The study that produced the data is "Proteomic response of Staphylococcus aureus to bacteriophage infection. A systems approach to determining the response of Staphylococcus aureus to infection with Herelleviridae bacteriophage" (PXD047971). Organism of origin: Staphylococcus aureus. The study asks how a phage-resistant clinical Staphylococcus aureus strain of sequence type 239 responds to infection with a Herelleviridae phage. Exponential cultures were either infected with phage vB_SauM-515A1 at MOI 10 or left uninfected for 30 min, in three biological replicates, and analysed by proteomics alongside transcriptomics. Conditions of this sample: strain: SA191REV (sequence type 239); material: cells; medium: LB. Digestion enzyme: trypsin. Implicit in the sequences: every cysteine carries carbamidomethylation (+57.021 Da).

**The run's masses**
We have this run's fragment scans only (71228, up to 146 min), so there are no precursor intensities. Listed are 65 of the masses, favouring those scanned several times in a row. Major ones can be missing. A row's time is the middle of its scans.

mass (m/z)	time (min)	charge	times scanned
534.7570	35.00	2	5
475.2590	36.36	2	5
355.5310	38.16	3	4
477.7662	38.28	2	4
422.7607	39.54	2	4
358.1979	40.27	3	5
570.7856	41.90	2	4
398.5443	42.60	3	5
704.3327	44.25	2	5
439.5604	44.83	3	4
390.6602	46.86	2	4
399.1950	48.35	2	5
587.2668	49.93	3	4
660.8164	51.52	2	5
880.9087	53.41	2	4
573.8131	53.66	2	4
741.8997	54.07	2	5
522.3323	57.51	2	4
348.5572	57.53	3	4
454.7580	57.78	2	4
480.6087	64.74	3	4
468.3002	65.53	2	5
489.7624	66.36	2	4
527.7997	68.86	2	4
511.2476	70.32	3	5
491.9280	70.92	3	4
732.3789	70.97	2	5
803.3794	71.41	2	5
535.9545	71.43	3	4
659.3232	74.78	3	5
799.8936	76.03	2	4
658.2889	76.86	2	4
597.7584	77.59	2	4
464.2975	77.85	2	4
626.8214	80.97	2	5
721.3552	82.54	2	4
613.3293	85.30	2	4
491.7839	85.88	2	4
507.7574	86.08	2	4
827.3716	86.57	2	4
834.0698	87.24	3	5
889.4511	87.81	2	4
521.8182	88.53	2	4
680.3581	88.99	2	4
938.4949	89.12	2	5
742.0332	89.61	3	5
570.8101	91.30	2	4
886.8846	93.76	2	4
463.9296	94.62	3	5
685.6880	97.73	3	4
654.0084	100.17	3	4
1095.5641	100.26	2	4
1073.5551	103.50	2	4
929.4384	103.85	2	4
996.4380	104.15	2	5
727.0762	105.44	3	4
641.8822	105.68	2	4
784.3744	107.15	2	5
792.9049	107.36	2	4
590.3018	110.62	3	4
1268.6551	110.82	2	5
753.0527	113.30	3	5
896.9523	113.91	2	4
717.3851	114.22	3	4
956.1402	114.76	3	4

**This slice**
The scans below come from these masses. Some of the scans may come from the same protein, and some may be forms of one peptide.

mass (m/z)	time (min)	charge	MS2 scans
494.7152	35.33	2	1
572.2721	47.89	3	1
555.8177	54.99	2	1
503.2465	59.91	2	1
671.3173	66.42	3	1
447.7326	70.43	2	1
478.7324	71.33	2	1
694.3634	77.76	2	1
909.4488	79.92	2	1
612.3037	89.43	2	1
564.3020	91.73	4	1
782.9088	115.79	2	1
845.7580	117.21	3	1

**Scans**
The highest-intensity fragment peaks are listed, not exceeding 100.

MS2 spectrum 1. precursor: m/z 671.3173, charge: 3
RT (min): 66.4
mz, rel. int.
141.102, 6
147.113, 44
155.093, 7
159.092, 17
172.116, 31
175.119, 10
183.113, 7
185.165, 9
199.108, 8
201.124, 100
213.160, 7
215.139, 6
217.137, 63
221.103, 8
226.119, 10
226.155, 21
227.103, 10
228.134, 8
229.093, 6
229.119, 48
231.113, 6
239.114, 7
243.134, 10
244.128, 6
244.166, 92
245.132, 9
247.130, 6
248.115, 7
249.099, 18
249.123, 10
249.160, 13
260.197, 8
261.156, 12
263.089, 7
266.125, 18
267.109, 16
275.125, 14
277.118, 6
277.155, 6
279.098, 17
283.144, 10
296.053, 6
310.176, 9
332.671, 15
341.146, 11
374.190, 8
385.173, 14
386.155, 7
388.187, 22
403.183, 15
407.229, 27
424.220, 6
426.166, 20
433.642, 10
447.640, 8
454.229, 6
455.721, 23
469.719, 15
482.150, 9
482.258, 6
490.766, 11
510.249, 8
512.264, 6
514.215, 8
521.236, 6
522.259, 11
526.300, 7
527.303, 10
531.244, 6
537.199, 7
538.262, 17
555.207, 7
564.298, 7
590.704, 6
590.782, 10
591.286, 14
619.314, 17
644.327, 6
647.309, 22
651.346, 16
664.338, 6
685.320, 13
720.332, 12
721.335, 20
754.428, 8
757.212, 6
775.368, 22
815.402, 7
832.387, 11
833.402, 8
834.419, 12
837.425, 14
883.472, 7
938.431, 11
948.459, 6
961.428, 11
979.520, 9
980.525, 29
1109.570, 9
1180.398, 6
Candidates, best first: {"MLQHHQYIEFYDYPK": "near certain, 99%"}
Protein: Alpha/beta hydrolase (D7S40_08580, A0A641A7B0)
Peak identities:
  147.113 y(1)
  217.137 a(2)
  226.155 y(2)-H2O
  244.166 y(2)
  245.132 b(2)
  388.187 b(6)^2
  403.183 QHH internal
  407.229 y(3)
  426.166 FYD internal
  469.719 b(7)^2
  482.258 a(4)
  510.249 b(4)
  522.259 y(4)
  531.244 QHHQ internal
  555.207 EFYD internal
  590.782 b(9)^2
  591.286 b(9)^2 iso1
  619.314 a(5)
  647.309 b(5)
  685.320 y(5)
  775.368 b(6)
  832.387 y(6)
  938.431 b(7)
  961.428 y(7)

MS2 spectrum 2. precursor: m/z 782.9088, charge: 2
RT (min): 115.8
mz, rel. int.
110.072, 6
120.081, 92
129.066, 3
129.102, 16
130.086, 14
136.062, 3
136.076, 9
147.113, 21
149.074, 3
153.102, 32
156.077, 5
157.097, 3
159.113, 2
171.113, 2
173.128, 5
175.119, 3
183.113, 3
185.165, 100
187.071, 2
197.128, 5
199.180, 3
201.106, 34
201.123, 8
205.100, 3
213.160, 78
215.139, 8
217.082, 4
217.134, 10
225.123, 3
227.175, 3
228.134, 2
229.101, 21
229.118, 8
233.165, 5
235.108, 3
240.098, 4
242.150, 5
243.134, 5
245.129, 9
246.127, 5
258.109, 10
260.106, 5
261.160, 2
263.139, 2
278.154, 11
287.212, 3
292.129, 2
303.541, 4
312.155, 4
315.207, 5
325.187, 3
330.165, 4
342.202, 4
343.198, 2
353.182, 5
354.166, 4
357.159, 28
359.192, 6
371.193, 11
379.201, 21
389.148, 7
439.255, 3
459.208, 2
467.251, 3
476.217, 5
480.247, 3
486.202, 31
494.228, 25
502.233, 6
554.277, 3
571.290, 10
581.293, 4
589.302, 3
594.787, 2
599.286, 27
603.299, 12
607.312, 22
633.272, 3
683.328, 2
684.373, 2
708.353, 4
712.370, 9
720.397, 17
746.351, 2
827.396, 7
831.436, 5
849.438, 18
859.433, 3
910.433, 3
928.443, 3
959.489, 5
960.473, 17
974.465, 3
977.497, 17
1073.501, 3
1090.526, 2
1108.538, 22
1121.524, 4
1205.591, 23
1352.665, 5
Candidates, best first: {"VLFPMQELIDTMK": "near certain, 99%"}
Protein: Magnesium transport protein CorA (corA, A0A6G4ZIJ3)
Peak identities:
  120.081 F immonium
  129.102 y(1)-H2O
  130.086 y(1)-NH3
  147.113 y(1)
  185.165 a(2)
  199.180 LI-CO internal
  201.106 PM-CO internal
  201.123 ID-CO internal
  213.160 b(2)
  215.139 EL-CO internal
  217.082 DT internal
  217.134 FP-CO internal
  225.123 EL-H2O internal
  227.175 LI internal
  229.101 PM internal
  229.118 ID internal
  233.165 LF-CO internal
  240.098 QE-H2O internal
  243.134 EL internal
  245.129 FP internal
  258.109 QE internal
  260.106 MQ internal
  261.160 LF internal
  278.154 y(2)
  312.155 IDT-H2O internal
  330.165 IDT internal
  342.202 LID internal
  353.182 QEL-H2O internal
  357.159 PMQ internal
  371.193 QEL internal
  379.201 y(3)
  389.148 MQE internal
  476.217 y(4)-H2O
  480.247 y(8)-H2O^2
  486.202 PMQE internal
  494.228 y(4)
  502.233 MQEL internal
  589.302 y(5)-H2O
  594.787 y(10)-NH3^2
  599.286 PMQEL internal
  603.299 y(10)^2
  607.312 y(5)
  712.370 PMQELI internal
  720.397 y(6)
  831.436 y(7)-H2O
  849.438 y(7)
  959.489 y(8)-H2O
  960.473 y(8)-NH3
  977.497 y(8)
  1090.526 y(9)-H2O
  1108.538 y(9)
  1205.591 y(10)
  1352.665 y(11)

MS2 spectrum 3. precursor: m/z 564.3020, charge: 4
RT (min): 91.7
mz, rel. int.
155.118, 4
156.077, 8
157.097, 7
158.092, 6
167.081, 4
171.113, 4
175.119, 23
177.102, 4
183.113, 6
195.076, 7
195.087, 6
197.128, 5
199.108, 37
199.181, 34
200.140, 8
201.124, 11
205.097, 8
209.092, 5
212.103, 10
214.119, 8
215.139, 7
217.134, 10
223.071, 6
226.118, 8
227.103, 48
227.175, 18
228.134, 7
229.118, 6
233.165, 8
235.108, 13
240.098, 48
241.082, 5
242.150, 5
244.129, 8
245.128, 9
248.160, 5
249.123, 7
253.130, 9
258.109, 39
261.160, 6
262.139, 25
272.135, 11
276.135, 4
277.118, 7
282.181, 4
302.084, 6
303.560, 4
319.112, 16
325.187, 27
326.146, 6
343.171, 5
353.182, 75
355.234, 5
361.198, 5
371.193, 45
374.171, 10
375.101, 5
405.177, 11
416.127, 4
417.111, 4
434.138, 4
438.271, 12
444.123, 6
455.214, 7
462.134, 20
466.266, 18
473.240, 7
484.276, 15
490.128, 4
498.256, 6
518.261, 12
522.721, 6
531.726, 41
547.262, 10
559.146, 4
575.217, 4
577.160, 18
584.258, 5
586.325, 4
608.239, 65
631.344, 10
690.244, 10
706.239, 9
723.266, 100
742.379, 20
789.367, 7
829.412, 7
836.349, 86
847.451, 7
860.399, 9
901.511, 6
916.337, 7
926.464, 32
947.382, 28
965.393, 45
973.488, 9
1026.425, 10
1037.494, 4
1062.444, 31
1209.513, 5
Candidates, best first: {"ILYIHGGFNALQPSPFHWR selected as M+1": "likely, 80%"}
Protein: Alpha/beta hydrolase (D7S40_08580, A0A641A7B0), if the peptide is right
Peak identities:
  158.092 y(1)-NH3
  175.119 y(1)
  199.181 a(2)
  227.175 b(2)
  361.198 y(2)
  498.256 y(3)
  742.379 y(5)
  829.412 y(6)
  926.464 y(7)
  1037.494 y(8)-NH3

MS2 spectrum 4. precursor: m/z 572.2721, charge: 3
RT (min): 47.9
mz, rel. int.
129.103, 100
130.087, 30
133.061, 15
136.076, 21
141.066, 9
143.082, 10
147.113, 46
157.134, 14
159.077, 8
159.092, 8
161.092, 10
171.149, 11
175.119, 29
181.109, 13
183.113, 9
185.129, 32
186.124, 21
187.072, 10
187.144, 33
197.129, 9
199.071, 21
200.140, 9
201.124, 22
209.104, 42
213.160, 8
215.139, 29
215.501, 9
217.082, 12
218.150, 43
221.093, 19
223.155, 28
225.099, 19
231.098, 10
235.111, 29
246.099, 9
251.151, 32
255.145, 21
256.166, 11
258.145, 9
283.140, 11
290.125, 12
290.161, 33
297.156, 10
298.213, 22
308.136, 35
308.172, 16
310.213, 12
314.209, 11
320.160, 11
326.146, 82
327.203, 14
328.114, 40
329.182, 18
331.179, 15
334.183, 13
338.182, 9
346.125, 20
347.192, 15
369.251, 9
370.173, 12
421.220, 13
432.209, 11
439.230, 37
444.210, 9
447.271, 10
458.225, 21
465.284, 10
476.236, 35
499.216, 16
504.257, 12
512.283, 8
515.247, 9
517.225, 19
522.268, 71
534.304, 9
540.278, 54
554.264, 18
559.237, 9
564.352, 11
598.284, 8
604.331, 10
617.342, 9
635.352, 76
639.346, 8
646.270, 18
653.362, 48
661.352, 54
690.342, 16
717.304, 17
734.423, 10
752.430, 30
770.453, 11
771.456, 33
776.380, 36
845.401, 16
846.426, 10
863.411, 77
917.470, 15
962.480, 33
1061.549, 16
Candidates, best first: not identified
Part of the spectrum fits: TSHITIVVSDGKEEAK (3+), giving y(1) 147.113, y(2) 218.150, b(3) 326.146, y(3) 347.192, b(4) 439.230, y(4) 476.236, b(5) 540.278, y(5) 604.331, b(6) 653.362, y(6) 661.352, b(7) 752.430, y(7) 776.380, y(8) 863.411, y(9) 962.480, y(10) 1061.549

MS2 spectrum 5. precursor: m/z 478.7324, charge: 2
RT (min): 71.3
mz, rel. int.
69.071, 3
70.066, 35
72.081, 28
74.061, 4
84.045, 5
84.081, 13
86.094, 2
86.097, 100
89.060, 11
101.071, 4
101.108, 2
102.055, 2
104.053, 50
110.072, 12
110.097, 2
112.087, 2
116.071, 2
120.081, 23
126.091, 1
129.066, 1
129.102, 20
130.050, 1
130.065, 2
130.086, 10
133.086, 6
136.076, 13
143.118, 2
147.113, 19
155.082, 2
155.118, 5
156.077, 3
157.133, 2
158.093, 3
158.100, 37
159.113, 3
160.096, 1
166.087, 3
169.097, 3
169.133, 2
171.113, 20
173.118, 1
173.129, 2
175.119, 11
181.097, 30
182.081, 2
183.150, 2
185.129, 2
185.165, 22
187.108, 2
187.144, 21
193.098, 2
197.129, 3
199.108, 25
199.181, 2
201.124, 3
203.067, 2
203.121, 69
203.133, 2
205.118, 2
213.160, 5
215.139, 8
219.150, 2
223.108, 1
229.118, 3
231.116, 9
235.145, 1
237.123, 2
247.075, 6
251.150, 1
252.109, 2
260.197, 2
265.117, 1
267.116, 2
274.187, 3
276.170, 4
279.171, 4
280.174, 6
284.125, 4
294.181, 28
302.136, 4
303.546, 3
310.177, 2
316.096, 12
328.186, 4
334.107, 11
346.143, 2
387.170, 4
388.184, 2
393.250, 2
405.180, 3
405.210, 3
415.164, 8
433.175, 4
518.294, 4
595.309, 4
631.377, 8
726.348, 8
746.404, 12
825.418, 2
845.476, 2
Candidates, best first: {"MVMDSVFK": "near certain, 99%"}
Protein: Magnesium transport protein CorA (corA, A0A6G4ZIJ3)
Peak identities:
  72.081 V immonium
  84.081 K-NH3 immonium
  101.108 K immonium
  104.053 M immonium
  120.081 F immonium
  129.102 y(1)-H2O
  130.086 y(1)-NH3
  147.113 y(1)
  203.121 a(2)
  231.116 b(2)
  276.170 y(2)-H2O
  284.125 DSV-H2O internal
  294.181 y(2)
  302.136 DSV internal
  316.096 MDS-H2O internal
  334.107 MDS internal
  346.143 VMD internal
  393.250 y(3)
  433.175 VMDS internal
  595.309 y(5)
  726.348 y(6)
  825.418 y(7)

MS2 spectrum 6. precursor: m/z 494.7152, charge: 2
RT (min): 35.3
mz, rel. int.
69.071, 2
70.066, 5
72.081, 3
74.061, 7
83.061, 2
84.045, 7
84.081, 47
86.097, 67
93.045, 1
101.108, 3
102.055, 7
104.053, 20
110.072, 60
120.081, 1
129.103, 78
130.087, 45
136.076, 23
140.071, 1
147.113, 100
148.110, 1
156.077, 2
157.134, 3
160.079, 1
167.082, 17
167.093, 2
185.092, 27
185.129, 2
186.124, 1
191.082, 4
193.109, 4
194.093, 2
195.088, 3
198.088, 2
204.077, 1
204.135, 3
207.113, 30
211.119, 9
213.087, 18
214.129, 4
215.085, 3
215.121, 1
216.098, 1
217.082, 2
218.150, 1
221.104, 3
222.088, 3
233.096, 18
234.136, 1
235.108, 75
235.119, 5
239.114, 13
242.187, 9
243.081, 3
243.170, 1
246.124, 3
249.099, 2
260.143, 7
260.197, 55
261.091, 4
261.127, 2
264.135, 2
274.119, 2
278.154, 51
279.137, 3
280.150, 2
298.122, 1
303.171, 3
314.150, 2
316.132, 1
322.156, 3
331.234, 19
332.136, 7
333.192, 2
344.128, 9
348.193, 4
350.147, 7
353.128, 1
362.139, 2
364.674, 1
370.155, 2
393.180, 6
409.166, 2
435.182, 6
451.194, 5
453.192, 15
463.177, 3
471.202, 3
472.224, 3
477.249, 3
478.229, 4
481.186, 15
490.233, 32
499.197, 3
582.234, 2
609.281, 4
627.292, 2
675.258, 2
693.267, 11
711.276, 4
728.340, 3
Candidates, best first: {"EMTHPDMK": "near certain, 99%"}
Protein: Alpha/beta hydrolase (D7S40_08580, A0A641A7B0)
Peak identities:
  70.066 P immonium
  74.061 T immonium
  84.045 E-H2O immonium
  84.081 K-NH3 immonium
  101.108 K immonium
  102.055 a(1)
  104.053 M immonium
  110.072 H immonium
  129.103 y(1)-H2O
  130.087 y(1)-NH3
  147.113 y(1)
  233.096 a(2)
  243.081 b(2)-H2O
  260.143 y(2)-H2O
  261.091 b(2)
  261.127 y(2)-NH3
  278.154 y(2)
  314.150 y(5)^2
  344.128 b(3)-H2O
  350.147 HPD internal
  362.139 b(3)
  364.674 y(6)^2
  370.155 MTH internal
  393.180 y(3)
  451.194 THPD internal
  471.202 a(4)
  472.224 y(4)-H2O
  481.186 b(4)-H2O
  490.233 y(4)
  499.197 b(4)
  609.281 y(5)-H2O
  627.292 y(5)
  693.267 b(6)-H2O
  711.276 b(6)
  728.340 y(6)

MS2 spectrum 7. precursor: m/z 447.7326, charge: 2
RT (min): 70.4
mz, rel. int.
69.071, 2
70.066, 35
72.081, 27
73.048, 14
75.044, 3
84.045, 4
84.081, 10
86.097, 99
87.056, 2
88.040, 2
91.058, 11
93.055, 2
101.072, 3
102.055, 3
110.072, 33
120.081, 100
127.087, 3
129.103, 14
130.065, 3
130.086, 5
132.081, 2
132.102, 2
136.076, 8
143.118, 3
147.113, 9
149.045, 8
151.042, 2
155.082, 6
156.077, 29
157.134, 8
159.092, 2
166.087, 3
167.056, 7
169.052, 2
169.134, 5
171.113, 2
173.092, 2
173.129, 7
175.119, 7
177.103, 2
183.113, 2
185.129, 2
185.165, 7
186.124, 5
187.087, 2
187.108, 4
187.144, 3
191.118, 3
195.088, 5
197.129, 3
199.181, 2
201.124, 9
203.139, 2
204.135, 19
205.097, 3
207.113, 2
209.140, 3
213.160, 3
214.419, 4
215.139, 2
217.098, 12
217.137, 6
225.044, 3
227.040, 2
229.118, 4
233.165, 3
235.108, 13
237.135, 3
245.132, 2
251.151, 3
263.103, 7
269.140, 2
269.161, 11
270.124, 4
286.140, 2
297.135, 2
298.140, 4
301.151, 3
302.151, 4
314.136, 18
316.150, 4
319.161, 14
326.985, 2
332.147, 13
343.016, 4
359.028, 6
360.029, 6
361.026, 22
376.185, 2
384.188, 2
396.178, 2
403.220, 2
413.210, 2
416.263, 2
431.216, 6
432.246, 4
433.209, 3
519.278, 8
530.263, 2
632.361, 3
Candidates, best first: {"FDLSIDGK": "near certain, 99%"}
Protein: Octanoyl-[GcvH]:protein N-octanoyltransferase (lipL, A0AAJ5CSR4)
Peak identities:
  84.081 K-NH3 immonium
  86.097 L/I immonium
  88.040 D immonium
  120.081 F immonium
  129.103 y(1)-H2O
  130.086 y(1)-NH3
  147.113 y(1)
  186.124 y(2)-H2O
  187.108 y(2)-NH3
  204.135 y(2)
  235.108 a(2)
  263.103 b(2)
  286.140 IDG internal
  298.140 DLS-H2O internal
  301.151 y(3)-H2O
  316.150 DLS internal
  319.161 y(3)
  376.185 b(3)
  432.246 y(4)
  519.278 y(5)
  632.361 y(6)

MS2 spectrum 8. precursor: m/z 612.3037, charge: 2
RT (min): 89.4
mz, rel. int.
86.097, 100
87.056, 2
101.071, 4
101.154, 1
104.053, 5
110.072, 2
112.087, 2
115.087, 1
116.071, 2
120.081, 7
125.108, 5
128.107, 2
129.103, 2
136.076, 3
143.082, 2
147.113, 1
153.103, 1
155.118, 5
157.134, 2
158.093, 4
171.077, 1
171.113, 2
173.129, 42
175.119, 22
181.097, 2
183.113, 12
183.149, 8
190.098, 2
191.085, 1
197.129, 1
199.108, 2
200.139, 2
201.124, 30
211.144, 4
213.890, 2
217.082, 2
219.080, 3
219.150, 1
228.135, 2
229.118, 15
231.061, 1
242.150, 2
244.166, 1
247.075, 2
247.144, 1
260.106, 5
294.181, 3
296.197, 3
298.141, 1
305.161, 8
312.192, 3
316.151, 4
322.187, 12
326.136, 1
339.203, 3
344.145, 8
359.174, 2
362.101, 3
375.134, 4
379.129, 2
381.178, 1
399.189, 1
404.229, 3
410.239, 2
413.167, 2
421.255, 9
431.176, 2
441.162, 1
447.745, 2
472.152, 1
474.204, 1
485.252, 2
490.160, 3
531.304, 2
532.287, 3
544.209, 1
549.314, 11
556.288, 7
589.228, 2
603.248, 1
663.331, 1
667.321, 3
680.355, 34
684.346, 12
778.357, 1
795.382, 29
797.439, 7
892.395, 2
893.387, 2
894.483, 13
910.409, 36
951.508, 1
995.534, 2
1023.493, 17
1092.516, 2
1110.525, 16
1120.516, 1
Candidates, best first: {"LSLDDMQVFR": "very likely, 90%"}
Protein: Alpha/beta hydrolase (D7S40_08580, A0A641A7B0)
Peak identities:
  86.097 L/I immonium
  101.071 Q immonium
  104.053 M immonium
  112.087 R-NH3 immonium
  120.081 F immonium
  158.093 y(1)-NH3
  173.129 a(2)
  175.119 y(1)
  183.113 b(2)-H2O
  200.139 QV-CO internal
  201.124 b(2)
  219.080 DM-CO internal
  219.150 VF-CO internal
  228.135 QV internal
  229.118 LD internal
  231.061 DD internal
  247.075 DM internal
  247.144 VF internal
  260.106 MQ internal
  296.197 b(3)-H2O
  298.141 SLD-H2O internal
  305.161 y(2)-NH3
  316.151 SLD internal
  322.187 y(2)
  344.145 LDD internal
  359.174 MQV internal
  362.101 DDM internal
  375.134 DMQ internal
  404.229 y(3)-NH3
  421.255 y(3)
  431.176 SLDD internal
  474.204 DMQV internal
  490.160 DDMQ internal
  531.304 y(4)-H2O
  532.287 y(4)-NH3
  549.314 y(4)
  663.331 y(5)-NH3
  680.355 y(5)
  778.357 y(6)-NH3
  795.382 y(6)
  892.395 y(7)-H2O
  893.387 y(7)-NH3
  910.409 y(7)
  1023.493 y(8)
  1092.516 y(9)-H2O
  1110.525 y(9)

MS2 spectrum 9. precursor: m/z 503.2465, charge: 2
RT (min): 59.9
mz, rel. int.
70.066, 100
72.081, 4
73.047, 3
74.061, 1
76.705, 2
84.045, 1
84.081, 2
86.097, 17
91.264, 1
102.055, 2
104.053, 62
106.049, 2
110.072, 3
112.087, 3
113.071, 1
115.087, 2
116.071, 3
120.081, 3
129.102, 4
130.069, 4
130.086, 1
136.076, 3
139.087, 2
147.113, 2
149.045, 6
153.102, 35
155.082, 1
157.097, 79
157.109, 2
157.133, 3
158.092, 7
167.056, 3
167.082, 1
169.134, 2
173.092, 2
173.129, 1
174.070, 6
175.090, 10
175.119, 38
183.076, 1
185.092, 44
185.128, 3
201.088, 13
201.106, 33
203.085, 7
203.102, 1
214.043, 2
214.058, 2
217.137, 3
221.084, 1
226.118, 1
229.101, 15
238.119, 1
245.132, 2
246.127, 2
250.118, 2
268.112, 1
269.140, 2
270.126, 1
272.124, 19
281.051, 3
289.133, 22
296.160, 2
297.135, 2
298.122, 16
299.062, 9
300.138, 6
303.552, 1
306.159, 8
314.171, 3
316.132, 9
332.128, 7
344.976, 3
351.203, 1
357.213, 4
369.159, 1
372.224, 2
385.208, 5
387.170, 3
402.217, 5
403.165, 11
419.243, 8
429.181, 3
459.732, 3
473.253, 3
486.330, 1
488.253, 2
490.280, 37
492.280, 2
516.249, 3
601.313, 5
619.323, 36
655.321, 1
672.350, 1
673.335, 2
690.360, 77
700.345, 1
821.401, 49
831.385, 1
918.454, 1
Candidates, best first: {"SPMAEAIMR": "near certain, 99%"}
Protein: Low molecular weight protein-tyrosine-phosphatase PtpA (ptpA, P0C5D2)
Peak identities:
  70.066 P immonium
  84.045 E-H2O immonium
  86.097 L/I immonium
  102.055 E immonium
  104.053 M immonium
  112.087 R-NH3 immonium
  157.097 a(2)
  157.109 y(1)-H2O
  157.133 AI-CO internal
  158.092 y(1)-NH3
  167.082 b(2)-H2O
  173.092 AE-CO internal
  175.090 MA-CO internal
  175.119 y(1)
  183.076 AE-H2O internal
  185.092 b(2)
  185.128 AI internal
  201.088 AE internal
  201.106 PM-CO internal
  203.085 MA internal
  217.137 IM-CO internal
  229.101 PM internal
  245.132 IM internal
  272.124 AEA internal
  289.133 y(2)-NH3
  296.160 EAI-H2O internal
  298.122 b(3)-H2O
  300.138 PMA internal
  306.159 y(2)
  314.171 EAI internal
  316.132 b(3)
  332.128 MAE internal
  369.159 b(4)-H2O
  385.208 AEAI internal
  387.170 b(4)
  402.217 y(3)-NH3
  403.165 MAEA internal
  419.243 y(3)
  429.181 PMAE internal
  459.732 y(8)^2
  473.253 y(4)-NH3
  490.280 y(4)
  601.313 y(5)-H2O
  619.323 y(5)
  672.350 y(6)-H2O
  673.335 y(6)-NH3
  690.360 y(6)
  821.401 y(7)
  918.454 y(8)

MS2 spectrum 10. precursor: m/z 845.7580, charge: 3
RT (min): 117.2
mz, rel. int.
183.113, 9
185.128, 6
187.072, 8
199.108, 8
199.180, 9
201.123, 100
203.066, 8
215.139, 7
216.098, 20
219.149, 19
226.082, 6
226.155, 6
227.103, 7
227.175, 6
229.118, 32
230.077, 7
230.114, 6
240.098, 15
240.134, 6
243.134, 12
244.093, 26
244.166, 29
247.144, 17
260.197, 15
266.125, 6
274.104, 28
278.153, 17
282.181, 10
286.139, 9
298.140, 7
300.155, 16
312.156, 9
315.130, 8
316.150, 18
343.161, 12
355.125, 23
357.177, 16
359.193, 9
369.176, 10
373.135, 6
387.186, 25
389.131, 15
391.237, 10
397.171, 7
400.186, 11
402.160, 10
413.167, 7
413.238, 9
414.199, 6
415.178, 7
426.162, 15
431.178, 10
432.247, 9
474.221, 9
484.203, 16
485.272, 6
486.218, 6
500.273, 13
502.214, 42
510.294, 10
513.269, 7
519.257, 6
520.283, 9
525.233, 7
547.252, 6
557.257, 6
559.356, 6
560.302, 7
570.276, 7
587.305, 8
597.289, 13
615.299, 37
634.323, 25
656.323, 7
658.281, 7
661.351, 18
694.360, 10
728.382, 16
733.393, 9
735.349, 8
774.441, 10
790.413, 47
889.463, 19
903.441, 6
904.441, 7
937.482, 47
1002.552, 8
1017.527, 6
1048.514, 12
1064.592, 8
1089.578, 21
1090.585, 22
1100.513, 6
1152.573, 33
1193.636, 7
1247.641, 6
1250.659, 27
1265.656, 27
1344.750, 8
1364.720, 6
Candidates, best first: {"DISDALIEQDAVLSQFGVNEIMK": "near certain, 99%"}
Protein: Alpha/beta hydrolase (D7S40_08580, A0A641A7B0)
Peak identities:
  185.128 AL internal
  187.072 DA internal
  199.180 LI-CO internal
  201.123 a(2)
  203.066 SD internal
  215.139 IE-CO internal
  216.098 SQ internal
  227.175 LI internal
  229.118 b(2)
  243.134 IE internal
  244.093 QD internal
  274.104 SDA internal
  278.153 y(2)
  286.139 DAV internal
  298.140 b(3)-H2O
  300.155 DAL internal
  315.130 QDA internal
  316.150 b(3)
  343.161 VNE internal
  355.125 EQD-H2O internal
  357.177 NEI internal
  373.135 EQD internal
  387.186 ISDA internal
  391.237 y(3)
  400.186 GVNE internal
  413.167 b(4)-H2O
  413.238 DALI internal
  414.199 QDAV internal
  431.178 b(4)
  474.221 a(5)
  484.203 b(5)-H2O
  486.218 IEQD internal
  502.214 b(5)
  520.283 y(4)
  587.305 a(6)
  597.289 b(6)-H2O
  615.299 b(6)
  634.323 y(5)
  728.382 b(7)
  733.393 y(6)
  790.413 y(7)
  904.441 y(16)^2
  937.482 y(8)
  1017.527 y(18)^2
  1048.514 y(9)-NH3
  1100.513 b(10)
  1152.573 y(10)
  1247.641 y(11)-H2O
  1265.656 y(11)
  1364.720 y(12)
Apparently also in the isolation window: FVASQMAPAILDTVSLDITQGDIK (3+), giving b(2) 247.144, y(2) 260.197, y(4) 432.247, y(5) 560.302, y(6) 661.351, b(7) 735.349, y(7) 774.441, y(8) 889.463, b(9) 903.441, y(9) 1002.552, y(10) 1089.578

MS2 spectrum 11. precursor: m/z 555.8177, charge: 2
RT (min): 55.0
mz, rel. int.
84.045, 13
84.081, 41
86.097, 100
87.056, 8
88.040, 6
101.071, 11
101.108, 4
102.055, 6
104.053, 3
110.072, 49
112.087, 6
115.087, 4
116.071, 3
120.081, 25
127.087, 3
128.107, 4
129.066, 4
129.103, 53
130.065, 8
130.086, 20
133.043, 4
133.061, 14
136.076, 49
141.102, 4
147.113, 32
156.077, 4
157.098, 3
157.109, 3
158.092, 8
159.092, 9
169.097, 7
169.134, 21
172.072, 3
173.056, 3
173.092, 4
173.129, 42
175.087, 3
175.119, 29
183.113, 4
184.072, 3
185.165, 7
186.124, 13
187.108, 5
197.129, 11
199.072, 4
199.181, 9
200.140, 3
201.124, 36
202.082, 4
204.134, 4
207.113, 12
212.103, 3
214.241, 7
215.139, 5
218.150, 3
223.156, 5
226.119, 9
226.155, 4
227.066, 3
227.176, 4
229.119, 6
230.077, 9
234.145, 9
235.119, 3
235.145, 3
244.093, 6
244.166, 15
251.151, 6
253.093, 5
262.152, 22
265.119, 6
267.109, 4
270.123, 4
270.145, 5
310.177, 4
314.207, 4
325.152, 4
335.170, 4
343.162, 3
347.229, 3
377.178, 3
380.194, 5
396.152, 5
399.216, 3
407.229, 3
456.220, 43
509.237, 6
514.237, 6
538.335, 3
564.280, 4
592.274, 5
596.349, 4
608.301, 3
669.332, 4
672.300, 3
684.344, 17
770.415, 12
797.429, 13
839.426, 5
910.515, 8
Candidates, best first: {"TVILGIHDSR": "near certain, 99%"}
Protein: Octanoyl-[GcvH]:protein N-octanoyltransferase (lipL, A0AAJ5CSR4)
Peak identities:
  86.097 L/I immonium
  88.040 D immonium
  110.072 H immonium
  112.087 R-NH3 immonium
  157.109 y(1)-H2O
  158.092 y(1)-NH3
  173.129 a(2)
  175.119 y(1)
  183.113 b(2)-H2O
  201.124 b(2)
  262.152 y(2)
  314.207 b(3)
  377.178 y(3)
  399.216 y(7)^2
  514.237 y(4)
  684.344 y(6)
  797.429 y(7)
  910.515 y(8)

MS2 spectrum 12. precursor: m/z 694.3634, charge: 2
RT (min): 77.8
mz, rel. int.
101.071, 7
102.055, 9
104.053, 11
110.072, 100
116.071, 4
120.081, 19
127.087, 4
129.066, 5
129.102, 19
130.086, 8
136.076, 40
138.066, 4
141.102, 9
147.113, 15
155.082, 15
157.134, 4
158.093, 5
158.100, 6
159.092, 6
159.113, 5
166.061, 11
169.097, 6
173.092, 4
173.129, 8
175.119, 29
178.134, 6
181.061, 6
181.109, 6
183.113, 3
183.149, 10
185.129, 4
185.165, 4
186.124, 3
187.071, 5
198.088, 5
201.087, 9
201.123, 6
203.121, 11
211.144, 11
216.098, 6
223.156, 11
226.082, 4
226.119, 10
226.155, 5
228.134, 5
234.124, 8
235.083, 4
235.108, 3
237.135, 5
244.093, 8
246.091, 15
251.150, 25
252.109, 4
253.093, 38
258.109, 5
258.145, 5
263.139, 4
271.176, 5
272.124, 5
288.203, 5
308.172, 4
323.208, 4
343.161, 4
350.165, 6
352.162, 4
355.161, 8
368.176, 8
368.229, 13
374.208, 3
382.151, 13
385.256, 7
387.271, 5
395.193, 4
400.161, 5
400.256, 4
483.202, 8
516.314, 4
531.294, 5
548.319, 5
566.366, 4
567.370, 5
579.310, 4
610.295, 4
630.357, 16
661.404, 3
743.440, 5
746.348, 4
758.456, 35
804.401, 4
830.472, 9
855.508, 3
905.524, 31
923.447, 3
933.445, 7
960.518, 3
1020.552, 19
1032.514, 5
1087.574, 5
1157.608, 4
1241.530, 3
Candidates, best first: {"MVHDFPIYPIR": "near certain, 99%"}
Protein: Alpha/beta hydrolase (D7S40_08580, A0A641A7B0)
Peak identities:
  104.053 M immonium
  110.072 H immonium
  120.081 F immonium
  136.076 Y immonium
  158.093 y(1)-NH3
  175.119 y(1)
  183.149 PI-CO internal
  203.121 a(2)
  211.144 PI internal
  237.135 VH internal
  253.093 HD internal
  271.176 y(2)-NH3
  288.203 y(2)
  350.165 b(3)-H2O
  352.162 VHD internal
  355.161 b(6)-H2O^2
  368.176 b(3)
  368.229 y(3)-NH3
  374.208 PIY internal
  385.256 y(3)
  400.161 HDF internal
  483.202 b(4)
  531.294 y(4)-NH3
  548.319 y(4)
  579.310 y(9)^2
  661.404 y(5)
  758.456 y(6)
  905.524 y(7)
  1020.552 y(8)
  1157.608 y(9)
Apparently also in the isolation window: LHGQSSIGVGGHMNDVPGAESINEVLR (4+), giving b(2) 251.150, b(3) 308.172, y(3) 387.271, y(4) 516.314, b(6) 610.295, y(5) 630.357, y(6) 743.440, y(7) 830.472, y(10) 1087.574

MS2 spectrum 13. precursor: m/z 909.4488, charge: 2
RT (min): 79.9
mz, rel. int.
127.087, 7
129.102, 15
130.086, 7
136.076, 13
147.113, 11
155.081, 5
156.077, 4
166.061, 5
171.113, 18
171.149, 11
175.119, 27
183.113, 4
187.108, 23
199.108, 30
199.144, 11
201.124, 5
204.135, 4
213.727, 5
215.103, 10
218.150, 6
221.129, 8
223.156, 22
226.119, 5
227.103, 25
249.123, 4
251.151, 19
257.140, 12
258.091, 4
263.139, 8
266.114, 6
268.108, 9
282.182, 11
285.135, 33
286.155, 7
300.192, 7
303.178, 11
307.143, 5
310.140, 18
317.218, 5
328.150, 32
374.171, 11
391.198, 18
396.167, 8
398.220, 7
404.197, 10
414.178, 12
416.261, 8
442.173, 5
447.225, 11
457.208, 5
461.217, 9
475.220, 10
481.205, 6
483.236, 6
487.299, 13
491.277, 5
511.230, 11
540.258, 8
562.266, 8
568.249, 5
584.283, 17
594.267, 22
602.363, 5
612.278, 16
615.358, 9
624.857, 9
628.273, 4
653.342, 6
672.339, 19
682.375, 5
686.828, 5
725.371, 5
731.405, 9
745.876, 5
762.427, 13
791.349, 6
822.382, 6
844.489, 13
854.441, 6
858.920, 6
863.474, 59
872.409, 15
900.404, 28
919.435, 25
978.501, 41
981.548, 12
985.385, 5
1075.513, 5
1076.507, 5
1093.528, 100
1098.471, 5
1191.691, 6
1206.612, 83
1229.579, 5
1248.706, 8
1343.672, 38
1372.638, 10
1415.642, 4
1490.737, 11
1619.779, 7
Candidates, best first: {"TPEFHIDDTFQAIQR": "near certain, 99%"}
Protein: Alpha/beta hydrolase (D7S40_08580, A0A641A7B0)
Peak identities:
  171.113 a(2)
  175.119 y(1)
  199.108 b(2)
  221.129 TF-CO internal
  223.156 HI-CO internal
  227.103 PE internal
  249.123 TF internal
  251.151 HI internal
  257.140 FH-CO internal
  285.135 FH internal
  286.155 y(2)-NH3
  303.178 y(2)
  310.140 b(3)-H2O
  328.150 b(3)
  374.171 PEF internal
  396.167 EFH-H2O internal
  398.220 FHI internal
  414.178 EFH internal
  416.261 y(3)
  447.225 a(4)
  457.208 b(4)-H2O
  475.220 b(4)
  481.205 HIDD internal
  487.299 y(4)
  511.230 PEFH internal
  584.283 a(5)
  594.267 b(5)-H2O
  612.278 b(5)
  615.358 y(5)
  672.339 y(11)^2
  745.876 y(12)^2
  762.427 y(6)
  822.382 b(14)^2
  858.920 y(14)^2
  863.474 y(7)
  978.501 y(8)
  1075.513 y(9)-H2O
  1076.507 y(9)-NH3
  1093.528 y(9)
  1206.612 y(10)
  1343.672 y(11)
  1490.737 y(12)
  1619.779 y(13)

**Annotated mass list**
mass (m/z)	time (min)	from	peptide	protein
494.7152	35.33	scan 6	EMTHPDMK	Alpha/beta hydrolase (A0A641A7B0)
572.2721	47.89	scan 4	not assigned	-
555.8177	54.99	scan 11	TVILGIHDSR	lipL
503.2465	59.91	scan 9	SPMAEAIMR	ptpA
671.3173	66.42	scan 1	MLQHHQYIEFYDYPK	Alpha/beta hydrolase (A0A641A7B0)
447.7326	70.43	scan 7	FDLSIDGK	lipL
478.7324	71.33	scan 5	MVMDSVFK	corA
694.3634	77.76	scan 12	MVHDFPIYPIR	Alpha/beta hydrolase (A0A641A7B0)
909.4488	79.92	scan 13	TPEFHIDDTFQAIQR	Alpha/beta hydrolase (A0A641A7B0)
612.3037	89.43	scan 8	LSLDDMQVFR	Alpha/beta hydrolase (A0A641A7B0)
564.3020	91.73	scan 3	ILYIHGGFNALQPSPFHWR selected as M+1 (uncertain)	Alpha/beta hydrolase (A0A641A7B0), if the peptide is right
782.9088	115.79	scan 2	VLFPMQELIDTMK	corA
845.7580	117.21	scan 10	DISDALIEQDAVLSQFGVNEIMK	Alpha/beta hydrolase (A0A641A7B0)

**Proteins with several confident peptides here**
- Scans 1, 6, 8, 10, 12 and 13: 6 peptides of Alpha/beta hydrolase (D7S40_08580, A0A641A7B0). These scans cover residues 59-68, 118-132, 191-213, 247-254 and 260-285 of its 306 residues. Scan 3 may belong here too.
- Scans 2 and 5: 2 peptides of Magnesium transport protein CorA (corA, A0A6G4ZIJ3). These scans cover residues 170-177 and 188-200 of its 315 residues.
- Scans 7 and 11: 2 peptides of Octanoyl-[GcvH]:protein N-octanoyltransferase (lipL, A0AAJ5CSR4). These scans cover residues 55-64 and 150-157 of its 278 residues.